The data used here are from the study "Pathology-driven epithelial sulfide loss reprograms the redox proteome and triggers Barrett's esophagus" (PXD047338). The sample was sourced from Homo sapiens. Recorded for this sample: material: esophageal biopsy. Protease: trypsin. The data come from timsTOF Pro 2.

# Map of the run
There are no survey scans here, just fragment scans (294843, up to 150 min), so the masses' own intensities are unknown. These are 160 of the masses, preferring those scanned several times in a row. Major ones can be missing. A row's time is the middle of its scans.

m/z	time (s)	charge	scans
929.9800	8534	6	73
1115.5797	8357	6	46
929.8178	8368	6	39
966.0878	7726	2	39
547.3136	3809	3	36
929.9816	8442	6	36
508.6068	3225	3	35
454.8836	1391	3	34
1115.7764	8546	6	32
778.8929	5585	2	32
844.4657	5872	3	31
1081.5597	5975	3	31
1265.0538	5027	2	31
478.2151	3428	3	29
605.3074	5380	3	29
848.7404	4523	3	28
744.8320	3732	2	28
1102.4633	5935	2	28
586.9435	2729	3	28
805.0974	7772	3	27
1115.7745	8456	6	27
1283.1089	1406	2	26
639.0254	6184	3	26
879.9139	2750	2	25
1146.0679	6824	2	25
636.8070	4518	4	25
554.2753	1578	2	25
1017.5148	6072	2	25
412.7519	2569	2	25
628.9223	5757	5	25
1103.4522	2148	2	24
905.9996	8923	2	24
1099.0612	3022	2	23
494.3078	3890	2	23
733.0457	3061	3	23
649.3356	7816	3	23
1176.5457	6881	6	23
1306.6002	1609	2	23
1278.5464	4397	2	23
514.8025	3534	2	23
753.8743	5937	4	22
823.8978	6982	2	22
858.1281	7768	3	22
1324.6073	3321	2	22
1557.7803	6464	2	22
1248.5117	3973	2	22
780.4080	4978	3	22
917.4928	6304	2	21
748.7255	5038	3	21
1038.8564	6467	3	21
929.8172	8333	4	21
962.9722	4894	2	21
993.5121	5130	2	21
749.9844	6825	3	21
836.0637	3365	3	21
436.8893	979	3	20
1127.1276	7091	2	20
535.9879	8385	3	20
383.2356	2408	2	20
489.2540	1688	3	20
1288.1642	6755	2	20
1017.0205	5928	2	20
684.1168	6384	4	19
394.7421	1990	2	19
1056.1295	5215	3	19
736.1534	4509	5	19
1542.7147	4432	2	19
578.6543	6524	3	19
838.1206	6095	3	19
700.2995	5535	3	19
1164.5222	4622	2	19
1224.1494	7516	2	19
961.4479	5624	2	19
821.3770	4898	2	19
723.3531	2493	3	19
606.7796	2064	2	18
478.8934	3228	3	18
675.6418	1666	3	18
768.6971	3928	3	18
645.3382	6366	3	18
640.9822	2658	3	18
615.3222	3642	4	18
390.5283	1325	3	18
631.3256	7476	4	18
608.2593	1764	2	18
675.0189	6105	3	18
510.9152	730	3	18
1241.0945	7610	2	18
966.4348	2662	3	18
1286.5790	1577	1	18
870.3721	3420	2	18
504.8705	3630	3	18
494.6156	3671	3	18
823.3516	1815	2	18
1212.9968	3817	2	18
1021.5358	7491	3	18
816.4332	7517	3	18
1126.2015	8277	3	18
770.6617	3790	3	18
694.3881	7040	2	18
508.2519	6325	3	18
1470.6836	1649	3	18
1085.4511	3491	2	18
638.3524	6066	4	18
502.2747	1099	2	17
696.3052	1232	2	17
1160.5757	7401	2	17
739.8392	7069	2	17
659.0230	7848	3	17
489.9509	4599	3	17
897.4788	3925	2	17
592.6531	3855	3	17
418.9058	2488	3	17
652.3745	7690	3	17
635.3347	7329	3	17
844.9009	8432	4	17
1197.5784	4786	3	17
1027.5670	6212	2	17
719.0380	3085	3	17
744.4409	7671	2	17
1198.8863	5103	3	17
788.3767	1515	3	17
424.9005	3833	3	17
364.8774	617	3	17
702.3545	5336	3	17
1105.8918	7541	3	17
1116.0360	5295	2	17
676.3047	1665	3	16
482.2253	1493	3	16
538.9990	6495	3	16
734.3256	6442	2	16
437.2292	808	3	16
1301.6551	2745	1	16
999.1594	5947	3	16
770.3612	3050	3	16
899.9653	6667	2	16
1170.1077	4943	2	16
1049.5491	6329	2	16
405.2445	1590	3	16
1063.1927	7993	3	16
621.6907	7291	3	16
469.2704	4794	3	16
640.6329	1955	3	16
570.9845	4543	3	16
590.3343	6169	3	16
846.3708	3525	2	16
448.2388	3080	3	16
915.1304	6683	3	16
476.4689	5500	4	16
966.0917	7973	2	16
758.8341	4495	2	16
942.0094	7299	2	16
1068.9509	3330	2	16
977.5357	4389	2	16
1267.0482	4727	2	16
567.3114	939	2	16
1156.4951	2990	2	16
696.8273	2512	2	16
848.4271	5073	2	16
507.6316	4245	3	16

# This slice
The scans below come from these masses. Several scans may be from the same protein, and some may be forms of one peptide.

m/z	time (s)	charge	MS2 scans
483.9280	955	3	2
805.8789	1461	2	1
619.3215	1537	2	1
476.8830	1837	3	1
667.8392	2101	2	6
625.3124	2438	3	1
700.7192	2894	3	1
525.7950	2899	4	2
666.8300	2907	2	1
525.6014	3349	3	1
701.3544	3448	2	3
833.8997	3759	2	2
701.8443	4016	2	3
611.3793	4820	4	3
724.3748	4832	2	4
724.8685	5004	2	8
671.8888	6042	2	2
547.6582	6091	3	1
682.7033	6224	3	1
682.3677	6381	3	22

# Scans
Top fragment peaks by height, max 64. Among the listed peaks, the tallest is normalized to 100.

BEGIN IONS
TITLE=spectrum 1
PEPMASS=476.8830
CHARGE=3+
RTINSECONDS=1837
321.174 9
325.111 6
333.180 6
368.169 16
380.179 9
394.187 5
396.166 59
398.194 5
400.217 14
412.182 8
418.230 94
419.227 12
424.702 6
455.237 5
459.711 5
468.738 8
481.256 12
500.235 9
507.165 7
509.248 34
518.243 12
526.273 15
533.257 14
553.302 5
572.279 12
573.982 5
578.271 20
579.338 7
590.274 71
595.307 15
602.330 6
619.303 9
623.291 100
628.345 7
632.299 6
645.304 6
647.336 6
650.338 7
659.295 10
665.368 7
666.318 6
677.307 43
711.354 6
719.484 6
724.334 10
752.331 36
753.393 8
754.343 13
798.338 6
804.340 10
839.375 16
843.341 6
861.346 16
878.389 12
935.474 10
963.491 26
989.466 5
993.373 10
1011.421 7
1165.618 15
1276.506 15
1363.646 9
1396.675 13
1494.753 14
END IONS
Matched peaks: {"y3+": 321.17, "y4+": 418.23, "y5+": 533.26, "y6+": 590.27, "y7+": 677.31, "y12++": 659.30, "b3+": 396.17, "b4+": 509.25, "b5+": 623.29, "b6+": 752.33, "b7+": 839.38, "b9+": 1011.42, "y4-H2O+": 400.22, "b8-H2O+": 878.39, "a3+": 368.17, "a4+": 481.26, "a6+": 724.33}
Peptide: (pyro)-EFHLNESGDPSSK
Match confidence: 0.55
Could also be: anything else, 0.45
From: Protein SET (SET, Q01105) (or a close relative), if the peptide is right

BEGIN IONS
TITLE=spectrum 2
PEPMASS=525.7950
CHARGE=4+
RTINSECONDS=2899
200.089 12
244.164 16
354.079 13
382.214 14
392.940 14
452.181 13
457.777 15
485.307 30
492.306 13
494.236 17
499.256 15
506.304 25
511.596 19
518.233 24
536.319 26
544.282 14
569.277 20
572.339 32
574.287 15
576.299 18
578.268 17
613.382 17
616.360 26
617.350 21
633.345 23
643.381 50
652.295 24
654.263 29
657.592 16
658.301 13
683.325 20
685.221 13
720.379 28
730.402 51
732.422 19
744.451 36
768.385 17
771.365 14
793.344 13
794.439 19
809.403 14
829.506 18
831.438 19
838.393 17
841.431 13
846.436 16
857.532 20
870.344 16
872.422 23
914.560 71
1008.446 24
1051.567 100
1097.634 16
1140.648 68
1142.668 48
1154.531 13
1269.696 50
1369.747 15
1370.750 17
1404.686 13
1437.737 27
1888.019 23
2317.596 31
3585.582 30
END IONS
Matched peaks: {"y2+": 244.16, "y5+": 485.31, "y6+": 572.34, "y7+": 643.38, "y8+": 730.40, "b7+": 744.45, "b8+": 857.53, "b9+": 914.56, "b9++": 457.78, "b10++": 506.30, "b11+": 1140.65, "b12+": 1269.70, "b13+": 1370.75, "b14-H2O++": 720.38}
Peptide: KPRPPPALGPEETSASAGLPK
Match confidence: 0.99
From: Protein SET (SET, Q01105)

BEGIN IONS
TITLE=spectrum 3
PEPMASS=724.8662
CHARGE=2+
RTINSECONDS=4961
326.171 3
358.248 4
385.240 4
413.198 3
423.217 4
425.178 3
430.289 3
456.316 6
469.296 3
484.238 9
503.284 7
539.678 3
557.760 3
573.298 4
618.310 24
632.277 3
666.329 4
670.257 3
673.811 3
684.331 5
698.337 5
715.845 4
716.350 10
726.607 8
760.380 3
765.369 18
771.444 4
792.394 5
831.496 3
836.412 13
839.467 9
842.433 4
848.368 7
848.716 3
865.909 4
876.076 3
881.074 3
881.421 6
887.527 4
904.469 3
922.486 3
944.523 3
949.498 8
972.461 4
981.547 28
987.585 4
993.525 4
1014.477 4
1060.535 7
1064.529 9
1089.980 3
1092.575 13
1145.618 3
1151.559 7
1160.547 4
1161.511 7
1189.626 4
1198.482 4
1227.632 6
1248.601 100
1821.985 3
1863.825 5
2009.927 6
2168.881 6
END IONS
Matched peaks: {"y5+": 503.28, "y6+": 618.31, "y7+": 765.37, "y8+": 836.41, "y9+": 949.50, "y10+": 1064.53, "y11+": 1151.56, "y12+": 1248.60, "precursor-NH3++": 716.35, "internal-PSDLA": 484.24}
Peptide: SLPSDLAFN(deam)GDLAK
Match confidence: 0.99
From: 182 kDa tankyrase-1-binding protein (TNKS1BP1, Q9C0C2)

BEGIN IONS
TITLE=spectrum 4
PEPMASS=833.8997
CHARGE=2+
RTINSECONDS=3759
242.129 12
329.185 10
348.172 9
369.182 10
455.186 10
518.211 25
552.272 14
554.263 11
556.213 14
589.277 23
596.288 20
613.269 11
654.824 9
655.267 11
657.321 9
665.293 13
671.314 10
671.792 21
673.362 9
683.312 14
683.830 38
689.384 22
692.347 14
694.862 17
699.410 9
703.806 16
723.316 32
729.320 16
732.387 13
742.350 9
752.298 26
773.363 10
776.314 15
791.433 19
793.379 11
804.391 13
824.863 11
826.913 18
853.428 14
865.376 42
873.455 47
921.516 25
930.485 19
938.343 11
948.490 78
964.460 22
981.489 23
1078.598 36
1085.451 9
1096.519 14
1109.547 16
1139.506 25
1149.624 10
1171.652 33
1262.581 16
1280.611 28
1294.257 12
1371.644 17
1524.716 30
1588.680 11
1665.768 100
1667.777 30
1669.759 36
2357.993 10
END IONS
Matched peaks: {"y7+": 689.38, "y9+": 948.49, "y12+": 1280.61, "b8+": 776.31, "y8-H2O+": 873.46, "y9-H2O+": 930.49, "y12-H2O+": 1262.58, "b4-H2O+": 369.18, "b6-H2O+": 554.26}
Peptide: ESAVGQM(ox)GW(ox)SGGLSLR
Match confidence: 0.40
Could also be: anything else, 0.60
From: 182 kDa tankyrase-1-binding protein (TNKS1BP1, Q9C0C2), if the peptide is right

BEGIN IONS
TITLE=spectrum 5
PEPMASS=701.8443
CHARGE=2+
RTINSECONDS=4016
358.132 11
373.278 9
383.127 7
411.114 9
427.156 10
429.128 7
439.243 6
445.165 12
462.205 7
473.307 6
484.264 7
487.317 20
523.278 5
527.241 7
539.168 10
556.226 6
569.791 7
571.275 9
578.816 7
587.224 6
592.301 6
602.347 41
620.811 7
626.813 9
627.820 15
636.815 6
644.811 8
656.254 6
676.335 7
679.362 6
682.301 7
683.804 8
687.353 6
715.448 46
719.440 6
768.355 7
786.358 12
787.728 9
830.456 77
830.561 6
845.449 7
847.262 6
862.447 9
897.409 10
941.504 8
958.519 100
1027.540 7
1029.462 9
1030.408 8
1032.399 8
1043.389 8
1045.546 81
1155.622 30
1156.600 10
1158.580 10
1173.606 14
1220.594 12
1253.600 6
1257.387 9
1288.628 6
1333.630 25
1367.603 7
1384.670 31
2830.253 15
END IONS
Matched peaks: {"y3+": 373.28, "y4+": 487.32, "y5+": 602.35, "y7+": 830.46, "y8+": 958.52, "y9+": 1045.55, "y9++": 523.28, "y10+": 1173.61, "y11+": 1288.63, "y11++": 644.81, "b3+": 358.13, "b4+": 445.17, "b9+": 1030.41, "y9-H2O+": 1027.54, "b4-H2O+": 427.16}
Peptide: NN(deam)QSQDLDNLIK
Match confidence: 0.85
Could also be: N(deam)NQSQDLDNLIK, 0.15
From: Sciellin (SCEL, O95171)

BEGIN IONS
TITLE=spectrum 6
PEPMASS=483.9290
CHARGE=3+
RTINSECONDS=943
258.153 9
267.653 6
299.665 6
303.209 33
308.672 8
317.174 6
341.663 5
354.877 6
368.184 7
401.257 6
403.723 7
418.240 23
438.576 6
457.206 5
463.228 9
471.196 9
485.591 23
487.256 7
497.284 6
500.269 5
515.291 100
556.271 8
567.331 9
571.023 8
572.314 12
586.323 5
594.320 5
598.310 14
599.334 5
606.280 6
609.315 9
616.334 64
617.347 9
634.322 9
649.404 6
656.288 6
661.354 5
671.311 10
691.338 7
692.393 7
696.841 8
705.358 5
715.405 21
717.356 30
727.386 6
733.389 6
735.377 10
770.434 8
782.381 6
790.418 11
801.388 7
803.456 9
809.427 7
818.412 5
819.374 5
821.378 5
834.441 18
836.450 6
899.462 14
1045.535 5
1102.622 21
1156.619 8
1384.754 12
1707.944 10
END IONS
Matched peaks: {"y2+": 303.21, "y3+": 418.24, "y4+": 515.29, "y4++": 258.15, "y5+": 616.33, "y5++": 308.67, "y6+": 715.41, "y10+": 1102.62, "b6+": 634.32, "b7+": 735.38, "b7++": 368.18, "b8+": 834.44, "y4-H2O+": 497.28, "y5-H2O++": 299.67, "b7-H2O+": 717.36, "b8-CH4SO+": 770.43}
Peptide: M(ox)SLKGTTVTPDKR
Match confidence: 0.99
From: Proteasomal ubiquitin receptor ADRM1 (ADRM1, Q16186)

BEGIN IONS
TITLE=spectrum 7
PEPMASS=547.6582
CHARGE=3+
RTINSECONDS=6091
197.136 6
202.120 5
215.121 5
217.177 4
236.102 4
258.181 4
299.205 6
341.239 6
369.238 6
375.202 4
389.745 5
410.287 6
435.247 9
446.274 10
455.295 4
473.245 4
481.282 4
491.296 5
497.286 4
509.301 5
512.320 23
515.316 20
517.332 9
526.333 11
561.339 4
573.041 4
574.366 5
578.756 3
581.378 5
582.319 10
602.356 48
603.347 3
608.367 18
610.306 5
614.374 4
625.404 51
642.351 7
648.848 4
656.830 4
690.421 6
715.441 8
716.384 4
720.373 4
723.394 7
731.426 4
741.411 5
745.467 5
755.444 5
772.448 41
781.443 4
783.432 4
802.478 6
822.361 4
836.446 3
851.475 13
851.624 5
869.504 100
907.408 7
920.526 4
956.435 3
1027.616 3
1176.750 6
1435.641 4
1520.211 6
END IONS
Matched peaks: {"y5+": 515.32, "y6+": 602.36, "y7+": 715.44, "y8+": 772.45, "y9+": 869.50, "b3+": 299.21, "b5+": 512.32, "b6+": 625.40, "b6-NH3+": 608.37, "b7-NH3+": 755.44, "b12-H2O++": 603.35, "internal-NLF": 375.20, "internal-LKVN": 455.30}
Peptide: GLKVNLFPGLSPSALK
Match confidence: 0.99
From: 182 kDa tankyrase-1-binding protein (TNKS1BP1, Q9C0C2)

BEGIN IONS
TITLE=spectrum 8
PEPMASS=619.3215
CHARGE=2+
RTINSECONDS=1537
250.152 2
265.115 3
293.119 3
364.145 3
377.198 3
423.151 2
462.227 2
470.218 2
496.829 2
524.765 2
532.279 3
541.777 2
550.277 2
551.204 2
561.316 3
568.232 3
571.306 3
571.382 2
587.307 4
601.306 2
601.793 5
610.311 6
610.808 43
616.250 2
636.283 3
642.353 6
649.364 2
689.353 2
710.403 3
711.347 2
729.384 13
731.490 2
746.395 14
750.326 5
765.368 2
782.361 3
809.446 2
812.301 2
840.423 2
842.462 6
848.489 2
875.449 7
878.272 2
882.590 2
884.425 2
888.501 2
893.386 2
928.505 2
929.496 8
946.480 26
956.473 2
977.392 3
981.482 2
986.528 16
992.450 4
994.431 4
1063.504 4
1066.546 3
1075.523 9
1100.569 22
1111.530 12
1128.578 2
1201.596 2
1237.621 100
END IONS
Matched peaks: {"y6+": 642.35, "y7+": 729.38, "y8+": 842.46, "y9+": 929.50, "y10+": 986.53, "y11+": 1100.57, "b11+": 1063.50, "y11-H2O++": 541.78, "precursor-H2O++": 610.31, "precursor-NH3++": 610.81, "precursor+": 1237.62}
Peptide: HNGSLSPGLEAR
Match confidence: 0.99
From: 182 kDa tankyrase-1-binding protein (TNKS1BP1, Q9C0C2)
Probably mixed in: YEAEGQALTEK, charge 2, m/z 619.80; its peaks: b3+ 364.15, y3+ 377.20, y7+ 746.40, y9+ 946.48, y10+ 1075.52

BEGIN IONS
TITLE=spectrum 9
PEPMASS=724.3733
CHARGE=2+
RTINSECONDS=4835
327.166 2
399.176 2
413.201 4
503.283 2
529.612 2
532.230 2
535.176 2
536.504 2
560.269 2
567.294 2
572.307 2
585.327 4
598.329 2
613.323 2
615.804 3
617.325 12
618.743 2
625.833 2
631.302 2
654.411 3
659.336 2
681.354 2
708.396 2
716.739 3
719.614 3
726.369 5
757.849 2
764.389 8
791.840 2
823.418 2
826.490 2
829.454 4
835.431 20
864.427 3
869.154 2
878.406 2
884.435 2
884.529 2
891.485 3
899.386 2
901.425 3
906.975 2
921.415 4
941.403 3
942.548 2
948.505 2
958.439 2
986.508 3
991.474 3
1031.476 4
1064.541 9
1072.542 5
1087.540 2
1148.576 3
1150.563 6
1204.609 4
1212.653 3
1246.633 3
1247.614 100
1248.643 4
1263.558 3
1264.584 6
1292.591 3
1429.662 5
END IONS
Relative to scan 3, the neutral mass is about 0.99 Da lighter. Shared peaks include scan 3's y5+. Moved by the same mass: scan 3's y6+ to 617.33, y7+ to 764.39, y8+ to 835.43, y9+ to 948.51, y11+ to 1150.56.
Matched peaks: {"y5+": 503.28, "y6+": 617.33, "y7+": 764.39, "y8+": 835.43, "y9+": 948.51, "y11+": 1150.56, "y12+": 1247.61, "b6+": 613.32, "y12-NH3++": 615.80, "internal-LPSD": 413.20, "internal-PSDLAF": 631.30}
Peptide: SLPSDLAFNGDLAK
Match confidence: 0.99
From: 182 kDa tankyrase-1-binding protein (TNKS1BP1, Q9C0C2)

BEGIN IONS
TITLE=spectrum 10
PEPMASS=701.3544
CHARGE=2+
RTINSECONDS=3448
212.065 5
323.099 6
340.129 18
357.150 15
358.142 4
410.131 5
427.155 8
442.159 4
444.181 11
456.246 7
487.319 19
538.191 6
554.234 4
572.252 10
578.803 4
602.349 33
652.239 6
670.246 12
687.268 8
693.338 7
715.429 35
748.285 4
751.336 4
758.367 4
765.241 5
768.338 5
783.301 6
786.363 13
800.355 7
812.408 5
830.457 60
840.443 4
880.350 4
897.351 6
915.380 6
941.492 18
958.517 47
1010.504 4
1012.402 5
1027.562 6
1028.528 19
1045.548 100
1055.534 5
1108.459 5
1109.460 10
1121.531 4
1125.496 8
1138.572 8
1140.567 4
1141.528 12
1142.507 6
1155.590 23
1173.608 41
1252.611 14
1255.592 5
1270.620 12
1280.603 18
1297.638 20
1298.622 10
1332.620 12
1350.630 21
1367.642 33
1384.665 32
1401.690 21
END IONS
Compared with scan 5, this peptide measures about 0.98 Da lighter. Recurring here: scan 5's y4+, y5+, y7+, y8+, y9+ and y10+. Shifted by that mass: scan 5's b3+ to 357.15, b4+ to 444.18.
Matched peaks: {"y4+": 487.32, "y5+": 602.35, "y6+": 715.43, "y7+": 830.46, "y8+": 958.52, "y9+": 1045.55, "y10+": 1173.61, "b3+": 357.15, "b4+": 444.18, "b6+": 687.27, "b7+": 800.36, "b8+": 915.38, "b10+": 1142.51, "b11+": 1255.59, "y8-NH3+": 941.49, "y9-NH3+": 1028.53, "y10-H2O+": 1155.59, "y10-NH3++": 578.80, "y11-NH3+": 1270.62, "b2-NH3+": 212.07, "b3-NH3+": 340.13, "b4-NH3+": 427.16, "b5-H2O+": 554.23, "b6-NH3+": 670.25, "b9-NH3+": 1012.40, "b10-NH3+": 1125.50, "precursor+": 1401.69, "internal-LDNL": 456.25}
Peptide: NNQSQDLDNLIK
Match confidence: 0.99
From: Sciellin (SCEL, O95171)

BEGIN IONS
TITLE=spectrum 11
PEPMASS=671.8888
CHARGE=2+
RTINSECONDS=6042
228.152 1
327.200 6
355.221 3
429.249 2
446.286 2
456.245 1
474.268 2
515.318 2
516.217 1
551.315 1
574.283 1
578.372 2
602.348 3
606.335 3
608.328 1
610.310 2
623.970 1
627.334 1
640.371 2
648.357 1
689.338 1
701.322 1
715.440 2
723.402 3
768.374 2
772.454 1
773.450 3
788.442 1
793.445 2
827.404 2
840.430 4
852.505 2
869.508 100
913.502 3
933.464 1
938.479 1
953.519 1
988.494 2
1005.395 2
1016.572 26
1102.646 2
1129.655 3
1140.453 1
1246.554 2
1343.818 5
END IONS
Against scan 7, the neutral mass is about 298.19 Da lighter. The peaks in common include scan 7's y5+, y6+, y7+, y8+ and y9+.
Matched peaks: {"y5+": 515.32, "y6+": 602.35, "y7+": 715.44, "y8+": 772.45, "y9+": 869.51, "y10+": 1016.57, "y11+": 1129.66, "b3+": 327.20, "b4+": 474.27}
Peptide: VNLFPGLSPSALK
Match confidence: 0.99
From: 182 kDa tankyrase-1-binding protein (TNKS1BP1, Q9C0C2)

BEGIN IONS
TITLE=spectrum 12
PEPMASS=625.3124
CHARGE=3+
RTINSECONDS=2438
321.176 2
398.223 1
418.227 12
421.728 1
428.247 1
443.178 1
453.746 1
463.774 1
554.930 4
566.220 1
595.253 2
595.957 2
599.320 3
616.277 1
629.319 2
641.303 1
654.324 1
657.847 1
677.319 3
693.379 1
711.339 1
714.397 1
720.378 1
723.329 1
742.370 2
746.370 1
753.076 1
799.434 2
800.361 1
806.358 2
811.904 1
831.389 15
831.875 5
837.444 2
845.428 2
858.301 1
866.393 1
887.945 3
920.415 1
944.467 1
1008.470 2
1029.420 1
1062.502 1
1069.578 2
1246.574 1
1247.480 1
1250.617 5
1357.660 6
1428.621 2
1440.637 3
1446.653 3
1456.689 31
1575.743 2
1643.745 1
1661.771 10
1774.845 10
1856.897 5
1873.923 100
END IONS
Matched peaks: {"y3+": 321.18, "y4+": 418.23, "y7+": 677.32, "y8+": 806.36, "y13+": 1446.65, "y15+": 1661.77, "y15++": 831.39, "y16+": 1774.85, "y16++": 887.95, "b10++": 599.32, "b13+": 1456.69, "y13-H2O+": 1428.62, "y15-H2O+": 1643.75, "b15-H2O++": 811.90, "precursor+": 1873.92}
Peptide: VLSKEFHLNESGDPSSK
Match confidence: 0.90
From: Protein SET (SET, Q01105)

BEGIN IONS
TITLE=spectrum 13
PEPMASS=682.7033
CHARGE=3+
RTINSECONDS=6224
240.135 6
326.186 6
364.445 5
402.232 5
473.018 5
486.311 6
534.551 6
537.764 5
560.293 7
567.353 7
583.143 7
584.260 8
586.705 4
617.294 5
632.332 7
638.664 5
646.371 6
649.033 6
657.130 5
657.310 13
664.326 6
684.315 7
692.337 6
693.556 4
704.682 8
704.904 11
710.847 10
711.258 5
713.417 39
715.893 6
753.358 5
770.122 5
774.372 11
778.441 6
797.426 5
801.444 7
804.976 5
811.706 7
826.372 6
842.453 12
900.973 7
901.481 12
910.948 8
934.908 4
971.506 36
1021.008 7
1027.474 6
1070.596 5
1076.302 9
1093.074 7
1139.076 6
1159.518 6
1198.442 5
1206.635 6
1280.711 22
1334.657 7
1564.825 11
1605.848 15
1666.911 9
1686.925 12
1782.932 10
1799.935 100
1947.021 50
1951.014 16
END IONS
Matched peaks: {"y6+": 713.42, "y7+": 842.45, "y8+": 971.51, "y11+": 1280.71, "y12++": 704.90, "y13++": 778.44, "y15+": 1799.94, "y16+": 1947.02, "y14-H2O+": 1666.91, "y15-NH3+": 1782.93}
Peptide: VFDEFKPLVEEPQN(deam)LIK
Match confidence: 0.80
Could also be: VFDEFKPLVEEPQ(deam)NLIK, 0.20
From: Albumin (ALB, P02768)

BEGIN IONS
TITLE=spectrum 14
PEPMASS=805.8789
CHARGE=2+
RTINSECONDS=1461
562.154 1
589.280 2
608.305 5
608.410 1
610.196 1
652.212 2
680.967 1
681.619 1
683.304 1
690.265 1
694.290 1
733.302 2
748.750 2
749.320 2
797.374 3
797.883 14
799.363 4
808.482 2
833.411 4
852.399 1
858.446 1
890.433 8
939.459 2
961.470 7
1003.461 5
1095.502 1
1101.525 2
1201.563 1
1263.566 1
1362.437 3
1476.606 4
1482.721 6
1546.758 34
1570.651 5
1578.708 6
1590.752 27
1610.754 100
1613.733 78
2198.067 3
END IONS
Matched peaks: {"y6+": 608.31, "y8+": 833.41, "y9+": 890.43, "y10+": 961.47, "b9+": 1003.46, "b11+": 1263.57, "precursor-NH3++": 797.37, "precursor+": 1610.75}
Peptide: KM(ox)NM(ox)LAGPQPYGGSK
Match confidence: 0.90
From: 182 kDa tankyrase-1-binding protein (TNKS1BP1, Q9C0C2)

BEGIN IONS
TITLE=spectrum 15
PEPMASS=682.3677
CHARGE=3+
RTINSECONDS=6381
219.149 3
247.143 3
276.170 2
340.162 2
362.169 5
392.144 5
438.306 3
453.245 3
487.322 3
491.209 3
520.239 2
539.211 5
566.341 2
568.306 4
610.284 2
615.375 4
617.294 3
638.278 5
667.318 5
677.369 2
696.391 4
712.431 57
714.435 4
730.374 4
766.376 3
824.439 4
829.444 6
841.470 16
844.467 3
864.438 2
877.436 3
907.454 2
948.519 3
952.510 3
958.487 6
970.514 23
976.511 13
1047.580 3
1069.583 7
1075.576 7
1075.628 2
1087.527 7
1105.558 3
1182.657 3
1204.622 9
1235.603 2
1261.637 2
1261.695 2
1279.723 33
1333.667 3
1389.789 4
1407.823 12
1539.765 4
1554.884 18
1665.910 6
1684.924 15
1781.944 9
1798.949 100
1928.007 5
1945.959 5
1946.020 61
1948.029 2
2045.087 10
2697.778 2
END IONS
Matched peaks: {"y4+": 487.32, "y5+": 615.38, "y6+": 712.43, "y7+": 841.47, "y8+": 970.51, "y9+": 1069.58, "y10+": 1182.66, "y11+": 1279.72, "y12+": 1407.82, "y13+": 1554.88, "y15+": 1798.95, "y16+": 1946.02, "b2+": 247.14, "b3+": 362.17, "b4+": 491.21, "b5+": 638.28, "b6+": 766.38, "b8+": 976.51, "b9+": 1075.58, "b10+": 1204.62, "b11+": 1333.67, "y7-NH3+": 824.44, "y8-H2O+": 952.51, "y11-H2O+": 1261.70, "y12-H2O+": 1389.79, "y14-H2O+": 1665.91, "y15-NH3+": 1781.94, "y16-H2O+": 1928.01, "b8-H2O+": 958.49, "a2+": 219.15, "a5+": 610.28, "a8+": 948.52, "a9+": 1047.58, "precursor+": 2045.09, "internal-FK": 276.17, "internal-PQN": 340.16, "internal-FDE": 392.14, "internal-KPLV": 438.31, "internal-PQNL": 453.25, "internal-DEFK": 520.24, "internal-FDEF": 539.21}
Peptide: VFDEFKPLVEEPQNLIK
Match confidence: 0.99
From: Albumin (ALB, P02768)

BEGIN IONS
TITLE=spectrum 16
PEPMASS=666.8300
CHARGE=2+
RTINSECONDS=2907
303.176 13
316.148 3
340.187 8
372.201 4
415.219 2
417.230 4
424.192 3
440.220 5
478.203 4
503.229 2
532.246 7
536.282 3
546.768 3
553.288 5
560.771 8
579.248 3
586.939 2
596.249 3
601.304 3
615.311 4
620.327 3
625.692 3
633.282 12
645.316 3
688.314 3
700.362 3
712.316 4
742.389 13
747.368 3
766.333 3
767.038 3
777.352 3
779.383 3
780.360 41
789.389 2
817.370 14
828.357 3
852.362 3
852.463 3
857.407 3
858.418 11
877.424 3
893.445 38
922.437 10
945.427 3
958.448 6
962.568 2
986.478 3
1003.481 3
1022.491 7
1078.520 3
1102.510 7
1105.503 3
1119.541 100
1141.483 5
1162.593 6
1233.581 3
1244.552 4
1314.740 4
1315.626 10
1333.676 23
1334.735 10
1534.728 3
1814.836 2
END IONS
Matched peaks: {"y2+": 303.18, "y4+": 532.25, "y6+": 780.36, "y7+": 893.45, "y8+": 1022.49, "y9+": 1119.54, "y10+": 1233.58, "b6+": 700.36, "y8-NH3++": 503.23, "y9-NH3+": 1102.51, "internal-PEI": 340.19}
Peptide: VNPEIFTNN(deam)QR
Match confidence: 0.85
Could also be: VNPEIFTN(deam)NQR, 0.15
From: Sciellin (SCEL, O95171)

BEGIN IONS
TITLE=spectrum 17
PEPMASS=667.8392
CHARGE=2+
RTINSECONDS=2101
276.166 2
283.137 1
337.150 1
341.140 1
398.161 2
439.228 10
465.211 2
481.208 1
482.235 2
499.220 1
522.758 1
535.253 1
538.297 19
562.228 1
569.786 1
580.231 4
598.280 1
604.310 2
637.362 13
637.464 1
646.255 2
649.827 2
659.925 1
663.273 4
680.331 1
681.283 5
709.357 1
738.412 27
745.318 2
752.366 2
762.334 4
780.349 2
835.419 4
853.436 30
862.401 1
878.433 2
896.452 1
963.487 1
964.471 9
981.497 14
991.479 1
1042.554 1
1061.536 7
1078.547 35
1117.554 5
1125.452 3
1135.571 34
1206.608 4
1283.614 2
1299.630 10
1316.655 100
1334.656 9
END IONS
Matched peaks: {"y2+": 276.17, "y3+": 439.23, "y4+": 538.30, "y5+": 637.36, "y6+": 738.41, "y7+": 853.44, "y8+": 981.50, "y9+": 1078.55, "y10+": 1135.57, "y11+": 1206.61, "b5+": 482.24, "b9+": 896.45, "y8-H2O+": 963.49, "y8-NH3+": 964.47, "y10-H2O+": 1117.55, "b4-NH3+": 337.15, "b5-NH3+": 465.21, "b6-NH3+": 580.23, "b7-NH3+": 681.28, "b8-NH3+": 780.35, "b9-H2O+": 878.43, "internal-GPQ": 283.14}
Peptide: QAGPQDTVVYTR
Match confidence: 0.99
From: Sciellin (SCEL, O95171)

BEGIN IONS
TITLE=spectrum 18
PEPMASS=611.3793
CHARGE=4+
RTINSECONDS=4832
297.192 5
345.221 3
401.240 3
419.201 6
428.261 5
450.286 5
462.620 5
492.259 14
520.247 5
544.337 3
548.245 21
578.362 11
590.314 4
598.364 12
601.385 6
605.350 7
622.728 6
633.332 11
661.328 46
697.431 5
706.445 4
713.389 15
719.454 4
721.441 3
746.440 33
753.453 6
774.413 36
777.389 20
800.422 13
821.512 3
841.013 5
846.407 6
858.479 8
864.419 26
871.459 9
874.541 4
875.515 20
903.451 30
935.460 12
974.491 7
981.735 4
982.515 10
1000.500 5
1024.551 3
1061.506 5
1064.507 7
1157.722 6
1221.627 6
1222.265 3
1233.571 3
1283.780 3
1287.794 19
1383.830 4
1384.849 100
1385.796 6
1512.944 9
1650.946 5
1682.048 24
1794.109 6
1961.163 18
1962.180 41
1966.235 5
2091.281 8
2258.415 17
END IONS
Matched peaks: {"y8+": 875.52, "y10++": 544.34, "y12+": 1287.79, "y13+": 1384.85, "y14+": 1512.94, "y16++": 841.01, "y17+": 1794.11, "y19+": 1962.18, "y20+++": 697.43, "y22+": 2258.42, "y22+++": 753.45, "b6+": 578.36, "y5-NH3+": 605.35, "y8-NH3+": 858.48, "internal-PAK": 297.19}
Peptide: ALPAKPALPAKPSLLVPVGPRPPR
Match confidence: 0.90
From: 182 kDa tankyrase-1-binding protein (TNKS1BP1, Q9C0C2)

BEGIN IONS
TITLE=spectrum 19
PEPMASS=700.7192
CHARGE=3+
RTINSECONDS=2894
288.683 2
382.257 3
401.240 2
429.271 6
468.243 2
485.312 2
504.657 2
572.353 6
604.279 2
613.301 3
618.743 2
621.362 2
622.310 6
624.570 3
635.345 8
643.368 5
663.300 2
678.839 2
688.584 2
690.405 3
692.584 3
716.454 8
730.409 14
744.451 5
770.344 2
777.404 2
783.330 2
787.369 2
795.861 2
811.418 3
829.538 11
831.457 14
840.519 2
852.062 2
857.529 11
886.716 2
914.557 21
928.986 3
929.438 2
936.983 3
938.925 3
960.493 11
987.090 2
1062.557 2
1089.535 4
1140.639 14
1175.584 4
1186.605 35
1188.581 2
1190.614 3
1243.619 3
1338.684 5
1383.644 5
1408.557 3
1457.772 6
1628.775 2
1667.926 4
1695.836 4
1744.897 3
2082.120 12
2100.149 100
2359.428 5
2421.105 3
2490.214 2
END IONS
The same neutral mass as scan 2, in a different charge state and at about the same time. Shared peaks include scan 2's b7+, b8+, b9+, b11+, y5+, y7+ and y8+.
Matched peaks: {"y5+": 485.31, "y7+": 643.37, "y8+": 730.41, "y9+": 831.46, "y10+": 960.49, "y11+": 1089.54, "y12+": 1186.61, "y13+": 1243.62, "y13++": 622.31, "y17++": 811.42, "b3+": 382.26, "b5++": 288.68, "b7+": 744.45, "b8+": 857.53, "b8++": 429.27, "b9+": 914.56, "b11+": 1140.64, "b12++": 635.35, "b14+": 1457.77, "b19++": 928.99, "y13-H2O++": 613.30, "y14-H2O+": 1338.68, "b8-NH3+": 840.52, "a7+": 716.45, "a8+": 829.54, "precursor+": 2100.15}
Peptide: KPRPPPALGPEETSASAGLPK
Match confidence: 0.99
From: Protein SET (SET, Q01105)

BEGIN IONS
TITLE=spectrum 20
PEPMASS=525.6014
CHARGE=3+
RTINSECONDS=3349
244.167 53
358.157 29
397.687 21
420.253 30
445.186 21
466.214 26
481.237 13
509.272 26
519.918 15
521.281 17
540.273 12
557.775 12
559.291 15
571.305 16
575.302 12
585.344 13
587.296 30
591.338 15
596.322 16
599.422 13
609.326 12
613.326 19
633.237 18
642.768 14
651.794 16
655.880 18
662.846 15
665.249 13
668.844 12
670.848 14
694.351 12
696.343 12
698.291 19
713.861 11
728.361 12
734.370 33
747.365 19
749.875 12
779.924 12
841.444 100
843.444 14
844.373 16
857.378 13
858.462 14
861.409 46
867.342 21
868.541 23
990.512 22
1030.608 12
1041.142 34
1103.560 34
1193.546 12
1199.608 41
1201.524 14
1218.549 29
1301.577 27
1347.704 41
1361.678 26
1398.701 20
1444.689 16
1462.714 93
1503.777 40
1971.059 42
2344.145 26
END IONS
Matched peaks: {"y2+": 244.17, "y5+": 587.30, "y6+": 734.37, "y8+": 990.51, "y10++": 609.33, "b3+": 358.16, "b7+": 841.44, "y12-NH3+": 1444.69, "b6-NH3+": 696.34, "b10-NH3+": 1199.61, "precursor-NH3+++": 519.92}
Peptide: LDEINKQFLDDPK
Match confidence: 0.90
From: Allograft inflammatory factor 1 (AIF1, P55008)

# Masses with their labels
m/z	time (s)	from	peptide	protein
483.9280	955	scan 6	M(ox)SLKGTTVTPDKR	ADRM1
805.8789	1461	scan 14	KM(ox)NM(ox)LAGPQPYGGSK	TNKS1BP1
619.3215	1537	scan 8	HNGSLSPGLEAR	TNKS1BP1
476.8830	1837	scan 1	(pyro)-EFHLNESGDPSSK (uncertain)	SET (or a close relative), if the peptide is right
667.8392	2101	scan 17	QAGPQDTVVYTR	SCEL
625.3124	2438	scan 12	VLSKEFHLNESGDPSSK	SET
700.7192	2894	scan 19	KPRPPPALGPEETSASAGLPK	SET
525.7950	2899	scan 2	KPRPPPALGPEETSASAGLPK	SET
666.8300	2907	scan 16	VNPEIFTNN(deam)QR (site uncertain)	SCEL
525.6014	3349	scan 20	LDEINKQFLDDPK	AIF1
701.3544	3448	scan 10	NNQSQDLDNLIK	SCEL
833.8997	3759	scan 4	ESAVGQM(ox)GW(ox)SGGLSLR (only a guess)	TNKS1BP1, if the peptide is right
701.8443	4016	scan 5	NN(deam)QSQDLDNLIK (site uncertain)	SCEL
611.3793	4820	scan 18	ALPAKPALPAKPSLLVPVGPRPPR	TNKS1BP1
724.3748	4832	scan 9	SLPSDLAFNGDLAK	TNKS1BP1
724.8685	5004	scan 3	SLPSDLAFN(deam)GDLAK	TNKS1BP1
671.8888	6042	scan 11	VNLFPGLSPSALK	TNKS1BP1
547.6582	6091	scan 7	GLKVNLFPGLSPSALK	TNKS1BP1
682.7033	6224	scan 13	VFDEFKPLVEEPQN(deam)LIK (site uncertain)	ALB
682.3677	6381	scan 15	VFDEFKPLVEEPQNLIK	ALB

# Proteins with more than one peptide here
- Scans 2, 12 and 19: 2 peptides of Protein SET (SET, Q01105). These scans cover residues 15-35 and 151-167 of its 290 residues. Scan 1 may belong here too.
- Scans 3, 7, 8, 9, 11, 14 and 18: 6 peptides of 182 kDa tankyrase-1-binding protein (TNKS1BP1, Q9C0C2). These scans cover residues 46-69, 80-94, 244-257, 1380-1391 and 1642-1657 of its 1729 residues. Scan 4 may belong here too.
- Scans 5, 10, 16 and 17: 3 peptides of Sciellin (SCEL, O95171). These scans cover residues 494-504, 521-532 and 571-582 of its 688 residues.